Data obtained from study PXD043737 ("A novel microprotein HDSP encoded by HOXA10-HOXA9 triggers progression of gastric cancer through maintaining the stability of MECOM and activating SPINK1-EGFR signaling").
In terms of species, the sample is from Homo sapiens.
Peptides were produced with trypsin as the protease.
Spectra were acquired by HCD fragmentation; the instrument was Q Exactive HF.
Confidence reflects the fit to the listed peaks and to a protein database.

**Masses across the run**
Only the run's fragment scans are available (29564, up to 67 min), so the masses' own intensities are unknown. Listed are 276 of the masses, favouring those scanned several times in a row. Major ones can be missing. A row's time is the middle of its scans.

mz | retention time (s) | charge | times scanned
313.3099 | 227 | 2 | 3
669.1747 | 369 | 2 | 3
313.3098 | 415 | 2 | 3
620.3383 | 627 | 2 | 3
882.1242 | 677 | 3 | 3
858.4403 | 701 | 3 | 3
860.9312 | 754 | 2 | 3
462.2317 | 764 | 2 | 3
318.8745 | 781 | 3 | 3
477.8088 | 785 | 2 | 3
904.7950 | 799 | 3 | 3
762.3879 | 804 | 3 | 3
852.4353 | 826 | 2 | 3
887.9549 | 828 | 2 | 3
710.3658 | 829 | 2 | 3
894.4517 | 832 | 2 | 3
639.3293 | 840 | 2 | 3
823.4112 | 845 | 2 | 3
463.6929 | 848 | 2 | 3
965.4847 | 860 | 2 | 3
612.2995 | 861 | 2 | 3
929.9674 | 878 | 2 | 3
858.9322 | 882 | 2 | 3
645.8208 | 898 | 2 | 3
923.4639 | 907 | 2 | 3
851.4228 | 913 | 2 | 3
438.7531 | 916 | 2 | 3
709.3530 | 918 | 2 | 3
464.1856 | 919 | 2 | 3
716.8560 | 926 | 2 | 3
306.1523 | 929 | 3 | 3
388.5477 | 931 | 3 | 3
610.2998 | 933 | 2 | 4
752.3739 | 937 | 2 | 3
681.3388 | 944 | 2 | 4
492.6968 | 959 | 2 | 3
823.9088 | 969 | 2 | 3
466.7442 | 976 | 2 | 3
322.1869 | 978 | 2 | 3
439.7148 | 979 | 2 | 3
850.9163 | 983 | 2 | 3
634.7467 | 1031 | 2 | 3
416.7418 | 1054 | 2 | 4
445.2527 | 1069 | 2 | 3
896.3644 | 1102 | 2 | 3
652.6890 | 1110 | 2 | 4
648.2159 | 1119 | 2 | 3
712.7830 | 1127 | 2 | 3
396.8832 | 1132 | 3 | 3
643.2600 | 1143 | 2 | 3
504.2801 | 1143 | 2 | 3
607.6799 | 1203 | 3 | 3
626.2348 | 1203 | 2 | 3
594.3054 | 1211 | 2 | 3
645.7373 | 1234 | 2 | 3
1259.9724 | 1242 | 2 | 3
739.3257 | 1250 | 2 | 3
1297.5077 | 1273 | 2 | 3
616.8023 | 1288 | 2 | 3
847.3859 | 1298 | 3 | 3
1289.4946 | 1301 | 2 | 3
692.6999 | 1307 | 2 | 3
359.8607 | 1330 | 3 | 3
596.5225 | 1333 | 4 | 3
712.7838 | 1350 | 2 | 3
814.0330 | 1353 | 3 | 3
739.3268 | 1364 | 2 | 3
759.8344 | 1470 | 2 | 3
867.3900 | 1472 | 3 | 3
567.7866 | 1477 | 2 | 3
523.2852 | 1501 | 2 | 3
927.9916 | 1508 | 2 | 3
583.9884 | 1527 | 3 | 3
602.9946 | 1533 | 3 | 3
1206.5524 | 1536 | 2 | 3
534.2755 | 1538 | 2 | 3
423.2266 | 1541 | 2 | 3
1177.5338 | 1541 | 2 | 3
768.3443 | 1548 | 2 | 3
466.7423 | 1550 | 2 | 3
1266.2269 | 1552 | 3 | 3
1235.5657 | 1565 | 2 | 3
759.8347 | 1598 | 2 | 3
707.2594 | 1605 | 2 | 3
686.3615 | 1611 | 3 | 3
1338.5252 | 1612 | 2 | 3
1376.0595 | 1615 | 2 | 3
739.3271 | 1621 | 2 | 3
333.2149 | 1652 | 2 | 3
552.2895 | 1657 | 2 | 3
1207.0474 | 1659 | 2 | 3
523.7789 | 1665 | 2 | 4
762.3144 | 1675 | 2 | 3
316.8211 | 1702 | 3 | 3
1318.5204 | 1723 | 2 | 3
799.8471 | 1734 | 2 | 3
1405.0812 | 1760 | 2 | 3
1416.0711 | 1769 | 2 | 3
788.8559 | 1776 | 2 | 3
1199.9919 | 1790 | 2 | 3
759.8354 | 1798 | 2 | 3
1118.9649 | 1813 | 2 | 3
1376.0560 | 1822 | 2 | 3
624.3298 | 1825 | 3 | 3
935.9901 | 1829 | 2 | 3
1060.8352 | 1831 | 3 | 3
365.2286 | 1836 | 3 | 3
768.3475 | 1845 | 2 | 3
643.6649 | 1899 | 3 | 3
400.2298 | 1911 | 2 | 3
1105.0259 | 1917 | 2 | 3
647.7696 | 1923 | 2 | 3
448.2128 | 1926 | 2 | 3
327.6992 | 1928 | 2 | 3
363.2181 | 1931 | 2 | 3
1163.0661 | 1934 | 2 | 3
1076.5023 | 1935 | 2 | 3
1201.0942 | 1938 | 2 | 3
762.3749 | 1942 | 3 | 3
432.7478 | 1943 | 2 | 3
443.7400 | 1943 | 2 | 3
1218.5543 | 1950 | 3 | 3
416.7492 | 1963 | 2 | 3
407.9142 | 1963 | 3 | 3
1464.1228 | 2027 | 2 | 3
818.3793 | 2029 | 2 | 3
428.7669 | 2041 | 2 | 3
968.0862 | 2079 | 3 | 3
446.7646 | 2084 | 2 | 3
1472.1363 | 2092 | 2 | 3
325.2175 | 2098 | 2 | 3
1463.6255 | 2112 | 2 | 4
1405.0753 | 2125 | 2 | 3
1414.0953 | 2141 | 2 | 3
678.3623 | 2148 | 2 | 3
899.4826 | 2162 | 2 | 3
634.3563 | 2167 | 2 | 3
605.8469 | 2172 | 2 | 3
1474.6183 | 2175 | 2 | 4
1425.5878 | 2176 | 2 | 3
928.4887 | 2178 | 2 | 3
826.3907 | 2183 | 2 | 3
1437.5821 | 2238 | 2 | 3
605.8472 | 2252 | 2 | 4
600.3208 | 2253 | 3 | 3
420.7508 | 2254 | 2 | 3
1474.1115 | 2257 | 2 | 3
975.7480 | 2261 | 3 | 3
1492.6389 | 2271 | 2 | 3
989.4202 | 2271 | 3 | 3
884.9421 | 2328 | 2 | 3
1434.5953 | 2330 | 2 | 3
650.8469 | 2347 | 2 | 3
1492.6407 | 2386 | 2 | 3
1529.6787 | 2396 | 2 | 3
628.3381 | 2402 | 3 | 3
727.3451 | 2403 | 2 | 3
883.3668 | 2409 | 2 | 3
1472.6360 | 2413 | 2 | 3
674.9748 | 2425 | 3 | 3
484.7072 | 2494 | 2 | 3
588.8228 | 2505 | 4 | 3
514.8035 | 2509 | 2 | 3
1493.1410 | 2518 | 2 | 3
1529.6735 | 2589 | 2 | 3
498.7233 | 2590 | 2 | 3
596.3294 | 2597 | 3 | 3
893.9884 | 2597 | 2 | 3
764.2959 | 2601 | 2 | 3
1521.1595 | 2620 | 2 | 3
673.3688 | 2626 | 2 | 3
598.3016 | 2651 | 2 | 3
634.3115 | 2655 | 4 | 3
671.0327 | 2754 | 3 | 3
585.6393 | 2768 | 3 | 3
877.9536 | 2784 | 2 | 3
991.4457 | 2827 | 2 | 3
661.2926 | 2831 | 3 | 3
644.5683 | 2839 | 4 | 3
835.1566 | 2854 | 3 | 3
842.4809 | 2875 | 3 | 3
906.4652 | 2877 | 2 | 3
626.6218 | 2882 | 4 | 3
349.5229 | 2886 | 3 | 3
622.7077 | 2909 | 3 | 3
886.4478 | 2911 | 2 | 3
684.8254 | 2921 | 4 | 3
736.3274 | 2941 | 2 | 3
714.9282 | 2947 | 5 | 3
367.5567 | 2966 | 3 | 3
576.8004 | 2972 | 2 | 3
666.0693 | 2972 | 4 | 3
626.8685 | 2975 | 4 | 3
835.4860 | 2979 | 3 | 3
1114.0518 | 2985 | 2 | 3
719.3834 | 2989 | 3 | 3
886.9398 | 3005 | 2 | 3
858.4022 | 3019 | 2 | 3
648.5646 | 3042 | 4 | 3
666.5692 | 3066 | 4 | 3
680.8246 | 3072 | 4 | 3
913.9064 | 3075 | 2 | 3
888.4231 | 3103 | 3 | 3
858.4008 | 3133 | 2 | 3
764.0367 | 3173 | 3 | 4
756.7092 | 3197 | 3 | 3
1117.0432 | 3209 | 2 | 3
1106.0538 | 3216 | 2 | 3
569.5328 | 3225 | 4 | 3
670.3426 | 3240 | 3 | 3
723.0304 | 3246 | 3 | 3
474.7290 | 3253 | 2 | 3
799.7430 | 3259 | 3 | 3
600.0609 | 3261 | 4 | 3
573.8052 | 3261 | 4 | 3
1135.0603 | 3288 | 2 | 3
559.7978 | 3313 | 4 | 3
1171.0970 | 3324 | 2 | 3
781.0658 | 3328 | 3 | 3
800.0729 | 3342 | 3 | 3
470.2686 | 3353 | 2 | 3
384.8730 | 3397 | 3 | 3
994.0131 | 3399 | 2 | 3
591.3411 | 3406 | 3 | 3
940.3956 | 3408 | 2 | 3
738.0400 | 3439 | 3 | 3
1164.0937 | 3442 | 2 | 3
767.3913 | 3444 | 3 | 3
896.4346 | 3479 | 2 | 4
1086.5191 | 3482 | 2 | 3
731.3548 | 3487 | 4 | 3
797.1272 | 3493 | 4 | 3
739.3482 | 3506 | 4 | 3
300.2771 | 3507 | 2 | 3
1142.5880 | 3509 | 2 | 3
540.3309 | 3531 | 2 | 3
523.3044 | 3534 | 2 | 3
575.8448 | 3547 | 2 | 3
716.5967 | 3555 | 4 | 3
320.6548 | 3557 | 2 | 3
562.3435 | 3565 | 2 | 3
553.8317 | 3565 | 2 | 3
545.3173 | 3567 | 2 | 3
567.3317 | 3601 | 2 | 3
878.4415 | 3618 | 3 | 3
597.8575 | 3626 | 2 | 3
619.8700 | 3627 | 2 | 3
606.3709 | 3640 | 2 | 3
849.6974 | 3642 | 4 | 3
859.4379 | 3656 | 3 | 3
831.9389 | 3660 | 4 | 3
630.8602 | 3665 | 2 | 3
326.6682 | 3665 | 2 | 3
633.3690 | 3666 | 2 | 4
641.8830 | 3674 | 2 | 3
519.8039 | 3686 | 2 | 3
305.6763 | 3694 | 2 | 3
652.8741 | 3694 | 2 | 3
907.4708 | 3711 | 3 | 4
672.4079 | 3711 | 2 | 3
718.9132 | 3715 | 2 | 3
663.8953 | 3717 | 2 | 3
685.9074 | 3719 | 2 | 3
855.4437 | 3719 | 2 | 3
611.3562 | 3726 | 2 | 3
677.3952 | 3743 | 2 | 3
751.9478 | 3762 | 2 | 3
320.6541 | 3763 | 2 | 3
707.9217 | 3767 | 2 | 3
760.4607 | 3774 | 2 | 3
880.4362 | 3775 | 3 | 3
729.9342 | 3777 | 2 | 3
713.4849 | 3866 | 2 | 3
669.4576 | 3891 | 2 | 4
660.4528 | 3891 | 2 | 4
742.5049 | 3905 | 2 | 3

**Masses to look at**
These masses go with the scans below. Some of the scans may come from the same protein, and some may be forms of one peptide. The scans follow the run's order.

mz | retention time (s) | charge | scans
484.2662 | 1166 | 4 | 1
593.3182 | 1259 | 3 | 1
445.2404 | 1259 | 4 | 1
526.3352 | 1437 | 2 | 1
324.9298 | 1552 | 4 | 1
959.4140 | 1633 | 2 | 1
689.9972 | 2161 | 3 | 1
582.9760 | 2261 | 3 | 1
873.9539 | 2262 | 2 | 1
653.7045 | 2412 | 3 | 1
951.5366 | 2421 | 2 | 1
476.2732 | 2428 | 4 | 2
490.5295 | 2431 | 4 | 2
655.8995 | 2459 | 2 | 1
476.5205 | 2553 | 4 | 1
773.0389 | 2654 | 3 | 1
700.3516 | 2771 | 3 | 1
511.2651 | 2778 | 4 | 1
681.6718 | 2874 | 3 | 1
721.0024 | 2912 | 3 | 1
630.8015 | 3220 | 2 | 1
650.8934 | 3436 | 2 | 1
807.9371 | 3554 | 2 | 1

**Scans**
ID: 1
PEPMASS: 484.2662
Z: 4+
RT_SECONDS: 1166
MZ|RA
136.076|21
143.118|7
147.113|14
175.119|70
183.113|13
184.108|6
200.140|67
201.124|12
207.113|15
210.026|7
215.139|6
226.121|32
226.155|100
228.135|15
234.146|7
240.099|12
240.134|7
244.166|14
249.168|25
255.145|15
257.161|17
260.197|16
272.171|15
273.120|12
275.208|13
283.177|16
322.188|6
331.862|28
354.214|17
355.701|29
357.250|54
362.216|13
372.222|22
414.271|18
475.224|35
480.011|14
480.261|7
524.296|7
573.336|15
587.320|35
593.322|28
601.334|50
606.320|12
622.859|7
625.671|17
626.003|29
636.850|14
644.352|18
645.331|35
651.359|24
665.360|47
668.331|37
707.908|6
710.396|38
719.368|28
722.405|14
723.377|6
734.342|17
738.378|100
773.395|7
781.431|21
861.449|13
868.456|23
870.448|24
What each peak is:
| m/z | ion |
|---|---|
| 175.119 | y1 |
| 475.224 | y4 |
| 645.331 | y6 |
| 773.395 | y8 |
| 870.448 | y9 |
| 606.320 | y12++ |
| 719.368 | y14++ |
| 593.322 | y17+++ |
| 249.168 | b4++ |
| 362.216 | b6++ |
| 331.862 | b8+++ |
| 587.320 | b17+++ |
| 273.120 | y2-NH3 |
| 524.296 | b9-NH3++ |
| 601.334 | b11-NH3++ |
| 636.850 | b12-NH3++ |
| 665.360 | b13-NH3++ |
| 480.011 | precursor-NH3++++ |
| 226.121 | APG internal |
| 228.135 | GLG internal |
| 480.261 | precursor-NH3++++ isotope |
Best match: RAIRPENRAPGAGLGQDR (0.99)

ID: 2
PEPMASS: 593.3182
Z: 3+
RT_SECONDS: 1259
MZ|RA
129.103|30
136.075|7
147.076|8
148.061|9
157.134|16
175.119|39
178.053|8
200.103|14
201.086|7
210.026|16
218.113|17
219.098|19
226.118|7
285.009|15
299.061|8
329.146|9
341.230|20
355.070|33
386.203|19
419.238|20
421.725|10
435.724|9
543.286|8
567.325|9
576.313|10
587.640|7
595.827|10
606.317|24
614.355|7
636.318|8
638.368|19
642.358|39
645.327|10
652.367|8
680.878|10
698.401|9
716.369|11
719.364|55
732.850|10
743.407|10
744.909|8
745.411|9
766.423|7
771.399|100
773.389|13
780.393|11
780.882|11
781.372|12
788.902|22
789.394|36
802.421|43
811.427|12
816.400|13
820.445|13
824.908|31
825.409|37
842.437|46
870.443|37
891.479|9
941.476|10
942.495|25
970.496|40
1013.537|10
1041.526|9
Relative to scan 1, the neutral mass is about 156.10 Da lighter. Recurring here: that scan's y1, y6, y8, y9, y12++ and y14++.
What each peak is:
| m/z | ion |
|---|---|
| 175.119 | y1 |
| 645.327 | y6 |
| 716.369 | y7 |
| 773.389 | y8 |
| 870.443 | y9 |
| 435.724 | y9++ |
| 941.476 | y10 |
| 606.317 | y12++ |
| 719.364 | y14++ |
| 341.230 | b3 |
| 567.325 | b5 |
| 419.238 | b7++ |
| 595.827 | b12++ |
| 652.367 | b13++ |
| 680.878 | b14++ |
| 744.909 | b15++ |
| 802.421 | b16++ |
| 788.902 | y15-NH3++ |
| 820.445 | b7-NH3 |
| 891.479 | b8-NH3 |
| 157.134 | a2 |
| 587.640 | precursor-NH3+++ |
| 226.118 | APG internal |
| 745.411 | b15++ isotope |
Best match: AIRPENRAPGAGLGQDR (0.99)
Further peaks fit a co-eluting peptide: RVEASVEAQAQ, charge 2, m/z 594.31; its peaks: y1 147.076, y2 218.113, b5 543.286, b6 642.358, b7 771.399, b8 842.437, b9 970.496

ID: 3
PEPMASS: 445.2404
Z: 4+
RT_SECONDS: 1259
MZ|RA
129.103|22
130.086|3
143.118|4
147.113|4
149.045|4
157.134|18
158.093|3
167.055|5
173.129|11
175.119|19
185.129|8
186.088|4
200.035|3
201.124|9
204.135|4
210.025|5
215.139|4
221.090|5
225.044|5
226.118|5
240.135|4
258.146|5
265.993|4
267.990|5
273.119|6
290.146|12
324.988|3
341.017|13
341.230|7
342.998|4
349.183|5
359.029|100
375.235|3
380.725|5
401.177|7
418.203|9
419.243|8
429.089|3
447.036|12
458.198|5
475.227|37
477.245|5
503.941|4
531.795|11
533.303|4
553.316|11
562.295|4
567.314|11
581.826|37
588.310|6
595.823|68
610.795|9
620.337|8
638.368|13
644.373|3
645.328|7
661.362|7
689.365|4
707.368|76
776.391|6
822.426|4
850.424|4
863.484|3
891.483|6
The same neutral mass as scan 2, at another charge and at about the same time. The peaks in common include scan 2's b3, b7++, b12++, y1 and y6.
What each peak is:
| m/z | ion |
|---|---|
| 175.119 | y1 |
| 290.146 | y2 |
| 418.203 | y3 |
| 475.227 | y4 |
| 588.310 | y5 |
| 645.328 | y6 |
| 185.129 | b2 |
| 341.230 | b3 |
| 419.243 | b7++ |
| 531.795 | b10++ |
| 595.823 | b12++ |
| 158.093 | y1-NH3 |
| 273.119 | y2-NH3 |
| 401.177 | y3-NH3 |
| 458.198 | y4-NH3 |
| 891.483 | b8-NH3 |
| 157.134 | a2 |
| 186.088 | GAG internal |
| 226.118 | APG internal |
Best match: AIRPENRAPGAGLGQDR (0.99)

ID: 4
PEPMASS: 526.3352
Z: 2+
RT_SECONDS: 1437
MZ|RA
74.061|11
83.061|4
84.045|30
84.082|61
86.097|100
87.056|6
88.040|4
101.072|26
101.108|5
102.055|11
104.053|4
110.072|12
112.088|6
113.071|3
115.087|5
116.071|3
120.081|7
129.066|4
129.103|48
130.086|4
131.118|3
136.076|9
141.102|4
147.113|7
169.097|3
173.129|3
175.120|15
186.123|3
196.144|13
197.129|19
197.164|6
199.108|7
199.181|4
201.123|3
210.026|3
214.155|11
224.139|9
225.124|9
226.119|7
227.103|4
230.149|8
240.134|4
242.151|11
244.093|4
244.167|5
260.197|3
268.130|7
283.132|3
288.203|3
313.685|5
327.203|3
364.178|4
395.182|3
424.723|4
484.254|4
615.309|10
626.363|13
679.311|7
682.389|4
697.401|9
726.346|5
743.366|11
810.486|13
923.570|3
What each peak is:
| m/z | ion |
|---|---|
| 147.113 | y1 |
| 260.197 | y2 |
| 697.401 | y6 |
| 810.486 | y7 |
| 923.570 | y8 |
| 129.103 | y1-H2O |
| 130.086 | y1-NH3 |
| 101.108 | a1 |
| 84.082 | Imm-K-NH3 |
| 86.097 | Imm-L/I |
| 110.072 | Imm-H |
Best match: KLLN(deam)KHGIK (0.70)

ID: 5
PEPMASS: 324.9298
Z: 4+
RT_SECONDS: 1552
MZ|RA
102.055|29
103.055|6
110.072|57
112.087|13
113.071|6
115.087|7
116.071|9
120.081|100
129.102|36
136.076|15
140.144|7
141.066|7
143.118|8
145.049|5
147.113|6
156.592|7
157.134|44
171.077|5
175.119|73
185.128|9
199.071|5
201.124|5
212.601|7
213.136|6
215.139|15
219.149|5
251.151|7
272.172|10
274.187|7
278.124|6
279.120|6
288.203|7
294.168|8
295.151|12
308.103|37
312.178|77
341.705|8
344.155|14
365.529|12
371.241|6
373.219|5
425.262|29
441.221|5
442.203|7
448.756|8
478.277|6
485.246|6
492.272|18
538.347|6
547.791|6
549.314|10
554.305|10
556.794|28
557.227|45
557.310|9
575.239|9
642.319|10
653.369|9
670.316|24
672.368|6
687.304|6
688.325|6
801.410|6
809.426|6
What each peak is:
| m/z | ion |
|---|---|
| 175.119 | y1 |
| 312.178 | y2 |
| 156.592 | y2++ |
| 425.262 | y3 |
| 213.136 | y3++ |
| 538.347 | y4 |
| 653.369 | y5 |
| 448.756 | y7++ |
| 492.272 | y8++ |
| 556.794 | y9++ |
| 185.128 | b2 |
| 294.168 | y2-H2O |
| 295.151 | y2-NH3 |
| 547.791 | y9-H2O++ |
| 157.134 | a2 |
| 102.055 | Imm-E |
| 110.072 | Imm-H |
| 112.087 | Imm-R-NH3 |
Best match: AIESSRDLLHR (0.99)

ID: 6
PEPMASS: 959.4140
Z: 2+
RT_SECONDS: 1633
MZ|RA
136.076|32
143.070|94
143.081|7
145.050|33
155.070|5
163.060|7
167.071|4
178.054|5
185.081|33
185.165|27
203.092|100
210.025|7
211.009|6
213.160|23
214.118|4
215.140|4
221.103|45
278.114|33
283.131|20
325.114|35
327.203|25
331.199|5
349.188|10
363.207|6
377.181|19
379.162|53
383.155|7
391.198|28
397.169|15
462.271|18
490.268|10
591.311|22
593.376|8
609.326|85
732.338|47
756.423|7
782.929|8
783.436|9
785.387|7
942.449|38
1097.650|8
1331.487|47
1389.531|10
What each peak is: nothing assigned
Best match: no confident match

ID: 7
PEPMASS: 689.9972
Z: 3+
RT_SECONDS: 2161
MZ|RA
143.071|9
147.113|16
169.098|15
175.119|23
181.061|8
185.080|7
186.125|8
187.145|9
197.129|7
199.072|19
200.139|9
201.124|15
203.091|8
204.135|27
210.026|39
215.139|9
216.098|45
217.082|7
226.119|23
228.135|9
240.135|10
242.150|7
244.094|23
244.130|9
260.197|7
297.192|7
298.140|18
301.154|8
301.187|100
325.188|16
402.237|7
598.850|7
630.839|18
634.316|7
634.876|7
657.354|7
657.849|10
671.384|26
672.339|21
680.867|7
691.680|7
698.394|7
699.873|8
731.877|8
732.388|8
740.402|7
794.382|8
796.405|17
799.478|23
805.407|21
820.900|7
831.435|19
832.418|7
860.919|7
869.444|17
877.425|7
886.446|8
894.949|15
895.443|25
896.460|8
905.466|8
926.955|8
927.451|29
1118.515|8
What each peak is:
| m/z | ion |
|---|---|
| 147.113 | y1 |
| 204.135 | y2 |
| 301.187 | y3 |
| 402.237 | y4 |
| 630.839 | y11++ |
| 731.877 | y13++ |
| 805.407 | y14++ |
| 869.444 | y15++ |
| 926.955 | y16++ |
| 216.098 | b2 |
| 186.125 | y2-H2O |
| 740.402 | y7-NH3 |
| 699.873 | y13-CH4SO++ |
| 796.405 | y14-H2O++ |
| 860.919 | y15-NH3++ |
| 894.949 | y16-CH4SO++ |
| 199.072 | b2-NH3 |
| 895.443 | y16-CH4SO++ isotope |
Best match: SQDQFSDM(ox)RISINQTPGK (0.99)

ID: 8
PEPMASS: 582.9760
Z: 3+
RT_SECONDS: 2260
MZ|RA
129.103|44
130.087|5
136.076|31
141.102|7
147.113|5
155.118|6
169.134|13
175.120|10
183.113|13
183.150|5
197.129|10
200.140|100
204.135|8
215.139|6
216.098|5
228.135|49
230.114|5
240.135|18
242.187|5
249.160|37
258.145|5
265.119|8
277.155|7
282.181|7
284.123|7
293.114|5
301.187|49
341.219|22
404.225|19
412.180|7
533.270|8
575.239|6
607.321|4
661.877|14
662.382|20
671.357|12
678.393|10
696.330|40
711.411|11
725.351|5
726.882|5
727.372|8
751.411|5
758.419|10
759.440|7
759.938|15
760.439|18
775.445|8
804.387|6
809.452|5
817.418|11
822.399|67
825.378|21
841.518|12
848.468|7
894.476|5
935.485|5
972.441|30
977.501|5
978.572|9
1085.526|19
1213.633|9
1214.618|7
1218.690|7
What each peak is:
| m/z | ion |
|---|---|
| 175.120 | y1 |
| 404.225 | y3 |
| 533.270 | y4 |
| 696.330 | y5 |
| 825.378 | y6 |
| 972.441 | y7 |
| 1085.526 | y8 |
| 1213.633 | y9 |
| 607.321 | y9++ |
| 671.357 | y10++ |
| 817.418 | y12++ |
| 277.155 | b2 |
| 662.382 | b5 |
| 726.882 | y11-H2O++ |
| 727.372 | y11-NH3++ |
| 249.160 | a2 |
| 136.076 | Imm-Y |
Best match: LYEKKIFEYETQR (0.99)

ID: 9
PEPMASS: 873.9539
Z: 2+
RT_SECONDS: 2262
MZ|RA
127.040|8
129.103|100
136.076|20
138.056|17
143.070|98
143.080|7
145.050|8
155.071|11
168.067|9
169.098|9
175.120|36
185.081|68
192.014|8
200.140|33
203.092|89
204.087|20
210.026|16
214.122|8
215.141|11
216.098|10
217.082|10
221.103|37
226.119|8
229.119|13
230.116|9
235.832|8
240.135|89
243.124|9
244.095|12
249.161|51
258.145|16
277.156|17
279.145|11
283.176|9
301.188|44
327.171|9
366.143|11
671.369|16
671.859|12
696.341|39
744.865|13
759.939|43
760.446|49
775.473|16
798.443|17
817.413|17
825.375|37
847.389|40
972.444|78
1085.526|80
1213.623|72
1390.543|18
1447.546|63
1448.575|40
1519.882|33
Same neutral mass as scan 8, at another charge and at about the same time. The peaks in common include that scan's y1, y5, y6, y7, y8, y9, y10++ and y12++.
What each peak is:
| m/z | ion |
|---|---|
| 175.120 | y1 |
| 696.341 | y5 |
| 825.375 | y6 |
| 972.444 | y7 |
| 1085.526 | y8 |
| 1213.623 | y9 |
| 671.369 | y10++ |
| 817.413 | y12++ |
| 277.156 | b2 |
| 775.473 | b6 |
| 249.161 | a2 |
| 136.076 | Imm-Y |
Best match: LYEKKIFEYETQR (0.99)

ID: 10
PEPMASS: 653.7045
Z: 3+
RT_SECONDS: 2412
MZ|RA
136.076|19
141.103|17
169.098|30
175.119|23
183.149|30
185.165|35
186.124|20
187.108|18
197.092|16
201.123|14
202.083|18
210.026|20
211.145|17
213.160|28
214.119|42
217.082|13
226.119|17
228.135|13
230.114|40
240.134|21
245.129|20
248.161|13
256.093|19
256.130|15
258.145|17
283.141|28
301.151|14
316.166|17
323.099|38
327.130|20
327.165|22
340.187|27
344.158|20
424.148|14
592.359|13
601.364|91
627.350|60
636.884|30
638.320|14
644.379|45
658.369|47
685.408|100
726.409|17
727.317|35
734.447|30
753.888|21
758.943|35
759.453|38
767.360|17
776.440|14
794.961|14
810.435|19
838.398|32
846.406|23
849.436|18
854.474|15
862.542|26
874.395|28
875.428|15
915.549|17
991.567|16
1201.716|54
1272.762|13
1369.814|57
What each peak is:
| m/z | ion |
|---|---|
| 248.161 | y2 |
| 734.447 | y6 |
| 862.542 | y7 |
| 991.567 | y8 |
| 1201.716 | y10 |
| 601.364 | y10++ |
| 1272.762 | y11 |
| 636.884 | y11++ |
| 1369.814 | y12 |
| 685.408 | y12++ |
| 758.943 | y13++ |
| 214.119 | b2 |
| 301.151 | b3 |
| 592.359 | y10-H2O++ |
| 197.092 | b2-NH3 |
| 283.141 | b3-H2O |
| 186.124 | a2 |
| 230.114 | SAA internal |
| 316.166 | AFP internal |
| 340.187 | PIE internal |
| 344.158 | NSAA internal |
Best match: VNSAAFPAPIEKTISK(cam)TK (0.55); alternatively VNSAAFPAPIEKTISKTK(cam) (0.15)
Positional isomers that this scan does not fully resolve.

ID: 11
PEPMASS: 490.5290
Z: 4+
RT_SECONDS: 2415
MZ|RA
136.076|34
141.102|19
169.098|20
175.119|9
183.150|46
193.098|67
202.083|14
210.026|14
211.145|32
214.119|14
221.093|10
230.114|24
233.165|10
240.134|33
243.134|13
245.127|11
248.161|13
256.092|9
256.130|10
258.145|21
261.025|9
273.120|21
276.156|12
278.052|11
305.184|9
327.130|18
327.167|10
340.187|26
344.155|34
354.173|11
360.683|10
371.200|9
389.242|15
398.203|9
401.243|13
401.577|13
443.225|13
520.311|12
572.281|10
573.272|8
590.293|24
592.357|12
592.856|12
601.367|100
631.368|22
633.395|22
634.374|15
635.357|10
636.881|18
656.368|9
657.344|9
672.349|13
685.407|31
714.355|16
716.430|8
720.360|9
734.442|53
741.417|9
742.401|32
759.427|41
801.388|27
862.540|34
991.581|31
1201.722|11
What each peak is:
| m/z | ion |
|---|---|
| 248.161 | y2 |
| 520.311 | y4 |
| 633.395 | y5 |
| 734.442 | y6 |
| 862.540 | y7 |
| 991.581 | y8 |
| 1201.722 | y10 |
| 601.367 | y10++ |
| 401.243 | y10+++ |
| 636.881 | y11++ |
| 685.407 | y12++ |
| 214.119 | b2 |
| 443.225 | b5 |
| 590.293 | b6 |
| 716.430 | y6-H2O |
| 592.357 | y10-H2O++ |
| 572.281 | b6-H2O |
| 573.272 | b6-NH3 |
| 230.114 | SAA internal |
| 273.120 | NSA internal |
| 340.187 | PIE internal |
| 344.155 | NSAA internal |
| 401.577 | y10+++ isotope |
| 592.856 | y10-H2O++ isotope |
Best match: VNSAAFPAPIEKTISK(cam)TK (0.70)

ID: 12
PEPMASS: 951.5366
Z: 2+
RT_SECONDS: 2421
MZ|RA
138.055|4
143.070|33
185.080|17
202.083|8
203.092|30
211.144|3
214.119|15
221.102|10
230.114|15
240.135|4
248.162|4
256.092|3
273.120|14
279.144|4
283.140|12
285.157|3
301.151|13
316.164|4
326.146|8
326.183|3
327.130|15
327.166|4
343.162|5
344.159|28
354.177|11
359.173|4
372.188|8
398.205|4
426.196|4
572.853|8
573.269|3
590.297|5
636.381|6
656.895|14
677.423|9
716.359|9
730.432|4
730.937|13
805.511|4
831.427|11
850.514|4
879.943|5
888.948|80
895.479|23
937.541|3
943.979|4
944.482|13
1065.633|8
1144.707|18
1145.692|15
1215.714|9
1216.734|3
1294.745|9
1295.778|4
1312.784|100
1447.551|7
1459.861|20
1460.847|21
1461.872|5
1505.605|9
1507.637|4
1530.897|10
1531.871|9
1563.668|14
What each peak is:
| m/z | ion |
|---|---|
| 248.162 | y2 |
| 677.423 | y6 |
| 805.511 | y7 |
| 1144.707 | y10 |
| 572.853 | y10++ |
| 1312.784 | y12 |
| 656.895 | y12++ |
| 1459.861 | y13 |
| 730.432 | y13++ |
| 1530.897 | y14 |
| 214.119 | b2 |
| 301.151 | b3 |
| 372.188 | b4 |
| 590.297 | b6 |
| 1295.778 | y12-NH3 |
| 283.140 | b3-H2O |
| 354.177 | b4-H2O |
| 426.196 | b5-NH3 |
| 573.269 | b6-NH3 |
| 230.114 | SAA internal |
| 273.120 | NSA internal |
| 316.164 | AFP internal |
| 344.159 | NSAA internal |
Best match: VNSAAFPAPIEKTISKTK (0.99)

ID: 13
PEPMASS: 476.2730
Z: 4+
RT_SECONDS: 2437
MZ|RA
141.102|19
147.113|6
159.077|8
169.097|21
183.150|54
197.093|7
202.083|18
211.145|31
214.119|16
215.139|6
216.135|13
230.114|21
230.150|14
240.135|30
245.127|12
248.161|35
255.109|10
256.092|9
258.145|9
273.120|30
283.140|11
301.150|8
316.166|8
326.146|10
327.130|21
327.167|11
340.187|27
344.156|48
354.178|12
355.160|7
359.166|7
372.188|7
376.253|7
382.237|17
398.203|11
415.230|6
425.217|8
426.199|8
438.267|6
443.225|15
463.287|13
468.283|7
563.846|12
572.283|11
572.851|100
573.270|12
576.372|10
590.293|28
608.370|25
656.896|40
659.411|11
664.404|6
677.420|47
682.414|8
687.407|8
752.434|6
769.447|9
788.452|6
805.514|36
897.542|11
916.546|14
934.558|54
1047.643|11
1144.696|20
Same neutral mass as scan 12, at another charge and at about the same time. Shared peaks include scan 12's b4, b6, y2, y6, y7, y10, y10++ and y12++.
What each peak is:
| m/z | ion |
|---|---|
| 147.113 | y1 |
| 248.161 | y2 |
| 376.253 | y3 |
| 463.287 | y4 |
| 576.372 | y5 |
| 677.420 | y6 |
| 805.514 | y7 |
| 934.558 | y8 |
| 1047.643 | y9 |
| 1144.696 | y10 |
| 572.851 | y10++ |
| 382.237 | y10+++ |
| 608.370 | y11++ |
| 656.896 | y12++ |
| 438.267 | y12+++ |
| 214.119 | b2 |
| 301.150 | b3 |
| 372.188 | b4 |
| 443.225 | b5 |
| 590.293 | b6 |
| 230.150 | y2-H2O |
| 659.411 | y6-H2O |
| 916.546 | y8-H2O |
| 563.846 | y10-H2O++ |
| 197.093 | b2-NH3 |
| 283.140 | b3-H2O |
| 354.178 | b4-H2O |
| 355.160 | b4-NH3 |
| 425.217 | b5-H2O |
| 426.199 | b5-NH3 |
| 572.283 | b6-H2O |
| 573.270 | b6-NH3 |
| 415.230 | a5 |
| 141.102 | PA-CO internal |
| 159.077 | SA internal |
| 169.097 | PA internal |
| 183.150 | PI-CO internal |
| 202.083 | NS internal |
| 211.145 | PI internal |
| 215.139 | TI internal |
| 216.135 | SK internal |
| 230.114 | SAA internal |
| 240.135 | EK-H2O internal |
| 245.127 | FP internal |
| 255.109 | NSA-H2O internal |
| 258.145 | EK internal |
| 273.120 | NSA internal |
| 316.166 | AFP internal |
| 340.187 | PIE internal |
| 344.156 | NSAA internal |
| 468.283 | PIEK internal |
| 682.414 | PIEKTI internal |
Best match: VNSAAFPAPIEKTISKTK (0.99)

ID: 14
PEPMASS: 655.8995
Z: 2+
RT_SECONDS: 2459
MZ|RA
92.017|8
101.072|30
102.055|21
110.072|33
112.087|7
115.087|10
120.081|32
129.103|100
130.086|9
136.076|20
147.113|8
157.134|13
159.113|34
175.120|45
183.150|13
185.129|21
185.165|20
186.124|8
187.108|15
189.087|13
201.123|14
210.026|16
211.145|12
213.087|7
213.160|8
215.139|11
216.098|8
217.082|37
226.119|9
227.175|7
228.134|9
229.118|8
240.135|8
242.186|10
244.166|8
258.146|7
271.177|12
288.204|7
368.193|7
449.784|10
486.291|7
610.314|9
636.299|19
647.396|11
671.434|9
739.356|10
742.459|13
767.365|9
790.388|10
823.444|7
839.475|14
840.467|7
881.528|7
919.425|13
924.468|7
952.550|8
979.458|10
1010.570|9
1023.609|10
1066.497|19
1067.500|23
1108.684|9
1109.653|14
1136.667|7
What each peak is:
| m/z | ion |
|---|---|
| 175.120 | y1 |
| 288.204 | y2 |
| 742.459 | y7 |
| 449.784 | y8++ |
| 185.129 | b2 |
| 839.475 | b8 |
| 271.177 | y2-NH3 |
| 881.528 | y8-NH3 |
| 1010.570 | y9-NH3 |
| 1109.653 | y10-NH3 |
| 157.134 | a2 |
| 101.072 | Imm-Q |
| 102.055 | Imm-E |
| 112.087 | Imm-R-NH3 |
Best match: AIVERAAQLAIR (0.99)

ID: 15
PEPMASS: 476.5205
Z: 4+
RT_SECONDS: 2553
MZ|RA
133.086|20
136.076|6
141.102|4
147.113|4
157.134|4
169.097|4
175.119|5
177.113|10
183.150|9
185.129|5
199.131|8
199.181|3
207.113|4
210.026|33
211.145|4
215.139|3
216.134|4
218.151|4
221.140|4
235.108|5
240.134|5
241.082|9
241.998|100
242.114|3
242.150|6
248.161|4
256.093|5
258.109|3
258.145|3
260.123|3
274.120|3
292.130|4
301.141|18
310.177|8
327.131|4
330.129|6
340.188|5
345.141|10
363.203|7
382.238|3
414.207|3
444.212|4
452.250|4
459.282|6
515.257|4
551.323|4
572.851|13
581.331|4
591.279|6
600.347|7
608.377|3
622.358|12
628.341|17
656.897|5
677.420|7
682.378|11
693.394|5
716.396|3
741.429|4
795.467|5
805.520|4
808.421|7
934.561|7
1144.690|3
Relative to scan 13, the neutral mass is about 0.99 Da heavier. The peaks in common include that scan's y6, y7, y8, y10, y10++, y10+++, y11++ and y12++. Moved by the same mass: that scan's b5 to 444.212, b6 to 591.279.
What each peak is:
| m/z | ion |
|---|---|
| 147.113 | y1 |
| 248.161 | y2 |
| 677.420 | y6 |
| 805.520 | y7 |
| 934.561 | y8 |
| 1144.690 | y10 |
| 572.851 | y10++ |
| 382.238 | y10+++ |
| 608.377 | y11++ |
| 656.897 | y12++ |
| 444.212 | b5 |
| 591.279 | b6 |
Best match: VN(deam)SAAFPAPIEKTISKTK (0.85)

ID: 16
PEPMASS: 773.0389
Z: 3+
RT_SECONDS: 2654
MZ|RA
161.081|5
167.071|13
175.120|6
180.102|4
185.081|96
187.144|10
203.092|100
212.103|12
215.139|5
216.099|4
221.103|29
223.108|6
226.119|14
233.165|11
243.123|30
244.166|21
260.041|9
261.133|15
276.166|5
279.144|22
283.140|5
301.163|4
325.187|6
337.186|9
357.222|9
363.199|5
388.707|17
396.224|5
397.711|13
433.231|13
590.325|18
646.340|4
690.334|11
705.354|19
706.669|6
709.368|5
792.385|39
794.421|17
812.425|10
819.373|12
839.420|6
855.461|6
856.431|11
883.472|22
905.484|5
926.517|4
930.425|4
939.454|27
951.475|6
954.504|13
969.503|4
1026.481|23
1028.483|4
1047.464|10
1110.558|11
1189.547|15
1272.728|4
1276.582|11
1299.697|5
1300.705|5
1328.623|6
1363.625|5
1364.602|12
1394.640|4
What each peak is:
| m/z | ion |
|---|---|
| 175.120 | y1 |
| 276.166 | y2 |
| 363.199 | y3 |
| 590.325 | y5 |
| 705.354 | y6 |
| 792.385 | y7 |
| 939.454 | y8 |
| 1026.481 | y9 |
| 1189.547 | y10 |
| 1276.582 | y11 |
| 1363.625 | y12 |
| 357.222 | b3 |
| 812.425 | b8 |
| 883.472 | b9 |
| 954.504 | b10 |
| 794.421 | b8-H2O |
| 397.711 | b8-H2O++ |
| 433.231 | b9-H2O++ |
| 1110.558 | b12-H2O |
Best match: RLSPPSSSAASSYSFSDLNSTR (0.99)

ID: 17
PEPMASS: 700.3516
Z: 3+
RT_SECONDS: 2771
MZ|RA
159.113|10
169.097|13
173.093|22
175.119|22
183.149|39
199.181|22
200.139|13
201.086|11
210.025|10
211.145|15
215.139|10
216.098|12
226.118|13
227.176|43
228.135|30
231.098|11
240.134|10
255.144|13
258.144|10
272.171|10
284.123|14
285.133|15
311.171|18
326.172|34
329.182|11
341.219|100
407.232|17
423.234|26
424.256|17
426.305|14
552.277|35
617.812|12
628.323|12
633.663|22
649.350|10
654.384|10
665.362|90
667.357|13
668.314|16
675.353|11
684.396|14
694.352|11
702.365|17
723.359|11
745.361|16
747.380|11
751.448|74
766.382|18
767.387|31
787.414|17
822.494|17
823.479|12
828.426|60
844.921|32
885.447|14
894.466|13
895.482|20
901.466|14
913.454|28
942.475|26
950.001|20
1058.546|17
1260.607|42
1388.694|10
What each peak is:
| m/z | ion |
|---|---|
| 175.119 | y1 |
| 423.234 | y3 |
| 552.277 | y4 |
| 665.362 | y5 |
| 828.426 | y6 |
| 942.475 | y7 |
| 1260.607 | y10 |
| 1388.694 | y11 |
| 787.414 | y12++ |
| 844.921 | y13++ |
| 901.466 | y14++ |
| 950.001 | y15++ |
| 633.663 | y15+++ |
| 201.086 | b2 |
| 173.093 | a2 |
| 694.352 | precursor-H2O+++ |
| 326.172 | PID internal |
Best match: EAPIDK(cam)KGNFNYIEFTR (0.40); alternatively EAPIDKK(cam)GNFNYIEFTR (0.35)
Positional isomers that this scan does not fully resolve.

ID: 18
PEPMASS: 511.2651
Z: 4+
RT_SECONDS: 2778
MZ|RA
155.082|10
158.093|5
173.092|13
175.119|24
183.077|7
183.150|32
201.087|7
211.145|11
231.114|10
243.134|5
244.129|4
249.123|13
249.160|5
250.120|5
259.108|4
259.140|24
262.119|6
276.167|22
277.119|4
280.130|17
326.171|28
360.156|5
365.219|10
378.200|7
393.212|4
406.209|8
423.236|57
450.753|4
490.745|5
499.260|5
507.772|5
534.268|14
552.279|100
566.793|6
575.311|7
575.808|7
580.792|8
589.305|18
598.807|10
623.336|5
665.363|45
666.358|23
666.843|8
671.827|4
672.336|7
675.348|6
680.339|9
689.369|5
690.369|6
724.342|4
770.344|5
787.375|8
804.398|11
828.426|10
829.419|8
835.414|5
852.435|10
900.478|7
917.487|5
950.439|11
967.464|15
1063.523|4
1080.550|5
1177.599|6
What each peak is:
| m/z | ion |
|---|---|
| 175.119 | y1 |
| 276.167 | y2 |
| 423.236 | y3 |
| 552.279 | y4 |
| 665.363 | y5 |
| 828.426 | y6 |
| 201.087 | b2 |
| 158.093 | y1-NH3 |
| 259.140 | y2-NH3 |
| 406.209 | y3-NH3 |
| 534.268 | y4-H2O |
| 183.077 | b2-H2O |
| 280.130 | b3-H2O |
| 393.212 | b4-H2O |
| 598.807 | b11-H2O++ |
| 680.339 | b12-H2O++ |
| 173.092 | a2 |
| 183.150 | PI-CO internal |
| 211.145 | PI internal |
| 231.114 | FT-H2O internal |
| 243.134 | IE internal |
| 244.129 | DK internal |
| 249.123 | FT internal |
| 259.108 | EF-H2O internal |
| 262.119 | NF internal |
| 277.119 | EF internal |
| 326.171 | PID internal |
Best match: EAPIDKKGNFNYIEFTR (0.90)

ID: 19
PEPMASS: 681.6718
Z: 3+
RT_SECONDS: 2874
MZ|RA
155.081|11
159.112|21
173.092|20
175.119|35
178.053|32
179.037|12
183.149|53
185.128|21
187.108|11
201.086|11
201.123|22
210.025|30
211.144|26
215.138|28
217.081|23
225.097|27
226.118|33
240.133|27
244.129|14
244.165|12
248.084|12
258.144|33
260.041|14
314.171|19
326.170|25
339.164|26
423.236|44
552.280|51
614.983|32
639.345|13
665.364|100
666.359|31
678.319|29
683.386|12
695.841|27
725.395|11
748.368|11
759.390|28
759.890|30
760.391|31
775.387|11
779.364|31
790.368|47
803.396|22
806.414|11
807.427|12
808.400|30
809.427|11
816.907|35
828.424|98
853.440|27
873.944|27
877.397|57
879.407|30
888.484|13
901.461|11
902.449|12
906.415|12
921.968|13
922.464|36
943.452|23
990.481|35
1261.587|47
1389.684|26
Relative to scan 18, this peptide measures about 0.96 Da heavier. The peaks in common include that scan's b2, y1, y3, y4, y5 and y6.
What each peak is:
| m/z | ion |
|---|---|
| 175.119 | y1 |
| 423.236 | y3 |
| 552.280 | y4 |
| 665.364 | y5 |
| 828.424 | y6 |
| 943.452 | y7 |
| 1261.587 | y10 |
| 1389.684 | y11 |
| 759.390 | y12++ |
| 816.907 | y13++ |
| 921.968 | y15++ |
| 614.983 | y15+++ |
| 201.086 | b2 |
| 808.400 | y13-NH3++ |
| 173.092 | a2 |
| 326.170 | PID internal |
| 759.890 | y12++ isotope |
| 760.391 | y12++ 2nd isotope |
Best match: EAPIDKKGNFN(deam)YIEFTR (0.95)

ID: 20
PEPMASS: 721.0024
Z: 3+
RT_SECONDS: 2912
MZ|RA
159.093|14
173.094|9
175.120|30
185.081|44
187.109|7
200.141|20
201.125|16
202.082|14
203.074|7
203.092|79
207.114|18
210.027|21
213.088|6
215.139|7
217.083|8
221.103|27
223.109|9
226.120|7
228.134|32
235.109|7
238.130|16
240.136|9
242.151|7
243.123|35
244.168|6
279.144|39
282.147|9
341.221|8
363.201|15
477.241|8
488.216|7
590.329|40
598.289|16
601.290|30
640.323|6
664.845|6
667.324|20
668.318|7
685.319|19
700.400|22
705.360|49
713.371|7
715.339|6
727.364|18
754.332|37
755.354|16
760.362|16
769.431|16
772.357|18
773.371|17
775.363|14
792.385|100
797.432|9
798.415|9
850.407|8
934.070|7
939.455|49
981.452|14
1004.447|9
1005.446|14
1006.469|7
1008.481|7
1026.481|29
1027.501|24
Relative to scan 16, this peptide measures about 156.11 Da lighter. The peaks in common include that scan's y1, y3, y5, y6, y7, y8 and y9. Moved by the same mass: scan 16's b9 to 727.364 (b8 here).
What each peak is:
| m/z | ion |
|---|---|
| 175.120 | y1 |
| 363.201 | y3 |
| 477.241 | y4 |
| 590.329 | y5 |
| 705.360 | y6 |
| 792.385 | y7 |
| 939.455 | y8 |
| 1026.481 | y9 |
| 201.125 | b2 |
| 727.364 | b8 |
| 775.363 | y7-NH3 |
| 1008.481 | y9-H2O |
| 715.339 | precursor-NH3+++ |
| 282.147 | SPP internal |
Best match: LSPPSSSAASSYSFSDLNSTR (0.99)

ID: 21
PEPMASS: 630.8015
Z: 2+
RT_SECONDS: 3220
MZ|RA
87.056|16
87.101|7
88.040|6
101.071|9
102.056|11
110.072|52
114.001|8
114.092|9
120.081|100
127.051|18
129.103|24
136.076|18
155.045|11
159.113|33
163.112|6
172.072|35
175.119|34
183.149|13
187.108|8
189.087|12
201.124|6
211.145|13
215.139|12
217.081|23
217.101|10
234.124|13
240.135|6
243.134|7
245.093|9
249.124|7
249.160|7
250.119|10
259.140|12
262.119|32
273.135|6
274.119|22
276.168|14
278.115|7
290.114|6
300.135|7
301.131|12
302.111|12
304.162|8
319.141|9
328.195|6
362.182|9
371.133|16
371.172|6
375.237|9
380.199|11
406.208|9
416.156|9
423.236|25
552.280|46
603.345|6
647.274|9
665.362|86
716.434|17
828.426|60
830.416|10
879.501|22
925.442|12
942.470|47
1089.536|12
Relative to scan 18, the neutral mass is about 781.44 Da lighter. Recurring here: that scan's y1, y2, y3, y4, y5 and y6.
What each peak is:
| m/z | ion |
|---|---|
| 175.119 | y1 |
| 276.168 | y2 |
| 423.236 | y3 |
| 552.280 | y4 |
| 665.362 | y5 |
| 828.426 | y6 |
| 942.470 | y7 |
| 1089.536 | y8 |
| 172.072 | b2 |
| 319.141 | b3 |
| 259.140 | y2-NH3 |
| 406.208 | y3-NH3 |
| 925.442 | y7-NH3 |
| 155.045 | b2-NH3 |
| 301.131 | b3-H2O |
| 302.111 | b3-NH3 |
| 416.156 | b4-NH3 |
| 215.139 | IE-CO internal |
| 234.124 | NF-CO internal |
| 243.134 | IE internal |
| 249.124 | FT internal |
| 250.119 | NY-CO internal |
| 262.119 | NF internal |
| 278.115 | NY internal |
| 87.056 | Imm-N |
| 102.056 | Imm-E |
| 120.081 | Imm-F |
| 136.076 | Imm-Y |
Best match: GNFNYIEFTR (0.99)

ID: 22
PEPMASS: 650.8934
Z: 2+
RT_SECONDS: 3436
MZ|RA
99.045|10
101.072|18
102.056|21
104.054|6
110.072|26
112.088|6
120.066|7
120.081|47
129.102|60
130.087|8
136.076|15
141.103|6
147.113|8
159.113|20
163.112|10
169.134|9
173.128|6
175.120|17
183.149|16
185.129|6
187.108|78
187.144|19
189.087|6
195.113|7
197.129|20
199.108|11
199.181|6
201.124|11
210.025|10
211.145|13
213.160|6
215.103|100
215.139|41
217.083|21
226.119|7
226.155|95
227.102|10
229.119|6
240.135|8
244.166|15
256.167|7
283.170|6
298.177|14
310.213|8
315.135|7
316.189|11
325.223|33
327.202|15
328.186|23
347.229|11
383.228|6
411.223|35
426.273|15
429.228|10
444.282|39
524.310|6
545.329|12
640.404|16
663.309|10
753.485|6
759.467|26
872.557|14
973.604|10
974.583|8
What each peak is:
| m/z | ion |
|---|---|
| 120.066 | y1 |
| 347.229 | y3 |
| 444.282 | y4 |
| 545.329 | y5 |
| 759.467 | y7 |
| 872.557 | y8 |
| 973.604 | y9 |
| 215.103 | b2 |
| 328.186 | b3 |
| 429.228 | b4 |
| 102.056 | y1-H2O |
| 201.124 | y2-H2O |
| 426.273 | y4-H2O |
| 640.404 | y6-H2O |
| 411.223 | b4-H2O |
| 524.310 | b5-H2O |
| 187.108 | a2 |
| 298.177 | TIT-H2O internal |
| 316.189 | TIT internal |
| 325.223 | PKV internal |
| 327.202 | TPK internal |
Best match: DVLTITLTPKVT (0.99)

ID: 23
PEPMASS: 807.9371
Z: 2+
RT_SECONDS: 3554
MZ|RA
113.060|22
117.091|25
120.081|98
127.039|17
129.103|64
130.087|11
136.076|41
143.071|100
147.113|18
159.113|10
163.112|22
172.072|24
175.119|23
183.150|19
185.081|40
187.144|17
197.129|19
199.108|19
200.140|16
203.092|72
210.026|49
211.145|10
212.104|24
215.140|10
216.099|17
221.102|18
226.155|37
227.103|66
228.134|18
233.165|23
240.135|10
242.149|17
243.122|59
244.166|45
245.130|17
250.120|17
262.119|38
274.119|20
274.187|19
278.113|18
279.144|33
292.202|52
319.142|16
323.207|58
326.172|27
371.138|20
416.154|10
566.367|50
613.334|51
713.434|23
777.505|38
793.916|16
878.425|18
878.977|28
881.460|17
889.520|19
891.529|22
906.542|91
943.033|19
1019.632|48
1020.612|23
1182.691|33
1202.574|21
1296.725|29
Compared with scan 21, the neutral mass is about 354.27 Da heavier. Recurring here: scan 21's b2 and b3. Moved by the same mass: scan 21's y3 to 777.505 (y6 here), y4 to 906.542 (y7 here), y5 to 1019.632 (y8 here), y6 to 1182.691 (y9 here), y7 to 1296.725 (y10 here).
What each peak is:
| m/z | ion |
|---|---|
| 147.113 | y1 |
| 777.505 | y6 |
| 906.542 | y7 |
| 1019.632 | y8 |
| 1182.691 | y9 |
| 1296.725 | y10 |
| 172.072 | b2 |
| 319.142 | b3 |
| 129.103 | y1-H2O |
| 130.087 | y1-NH3 |
| 889.520 | y7-NH3 |
| 416.154 | b4-NH3 |
| 120.081 | Imm-F |
| 136.076 | Imm-Y |
Best match: GNFNYIEFTRILK (0.99)

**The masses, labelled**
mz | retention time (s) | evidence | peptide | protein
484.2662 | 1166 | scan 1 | RAIRPENRAPGAGLGQDR | EMD
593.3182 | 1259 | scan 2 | AIRPENRAPGAGLGQDR | EMD
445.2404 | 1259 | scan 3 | AIRPENRAPGAGLGQDR | EMD
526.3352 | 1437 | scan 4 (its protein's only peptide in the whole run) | KLLN(deam)KHGIK (uncertain) | RSL1D1, if the peptide is right (rests on one peptide)
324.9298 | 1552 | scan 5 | AIESSRDLLHR | LACTB
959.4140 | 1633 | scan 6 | unknown | -
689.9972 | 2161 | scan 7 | SQDQFSDM(ox)RISINQTPGK | LMO7
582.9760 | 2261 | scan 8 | LYEKKIFEYETQR | EMD
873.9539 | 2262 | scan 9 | LYEKKIFEYETQR | EMD
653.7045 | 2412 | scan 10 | VNSAAFPAPIEKTISK(cam)TK (uncertain) | -
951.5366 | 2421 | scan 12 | VNSAAFPAPIEKTISKTK | -
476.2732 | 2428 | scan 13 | VNSAAFPAPIEKTISKTK | -
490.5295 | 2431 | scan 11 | VNSAAFPAPIEKTISK(cam)TK (uncertain) | -
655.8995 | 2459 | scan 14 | AIVERAAQLAIR | RPL32
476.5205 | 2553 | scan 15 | VN(deam)SAAFPAPIEKTISKTK | -
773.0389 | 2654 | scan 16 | RLSPPSSSAASSYSFSDLNSTR | EMD
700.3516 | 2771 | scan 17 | EAPIDK(cam)KGNFNYIEFTR (only a guess) | MYL12A (or a close relative), if the peptide is right
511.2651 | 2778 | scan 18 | EAPIDKKGNFNYIEFTR | MYL12A (or a close relative)
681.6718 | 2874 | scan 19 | EAPIDKKGNFN(deam)YIEFTR | MYL12A (or a close relative)
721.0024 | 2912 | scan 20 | LSPPSSSAASSYSFSDLNSTR | EMD
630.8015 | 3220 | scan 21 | GNFNYIEFTR | MYL12A (or a close relative)
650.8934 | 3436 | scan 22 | DVLTITLTPKVT | -
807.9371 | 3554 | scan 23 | GNFNYIEFTRILK | MYL12A (or a close relative)

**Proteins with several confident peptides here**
- Scans 1, 2, 3, 8, 9, 16 and 20: 5 peptides of Emerin (EMD, P50402). These scans cover residues 33-45, 47-68 and 204-221 of its 254 residues.
- Scans 18, 19, 21 and 23: 3 peptides of Myosin regulatory light chain 12A (MYL12A, P19105). These scans cover residues 144-163 of its 171 residues. Each could also come from a close relative. Scan 17 may belong here too.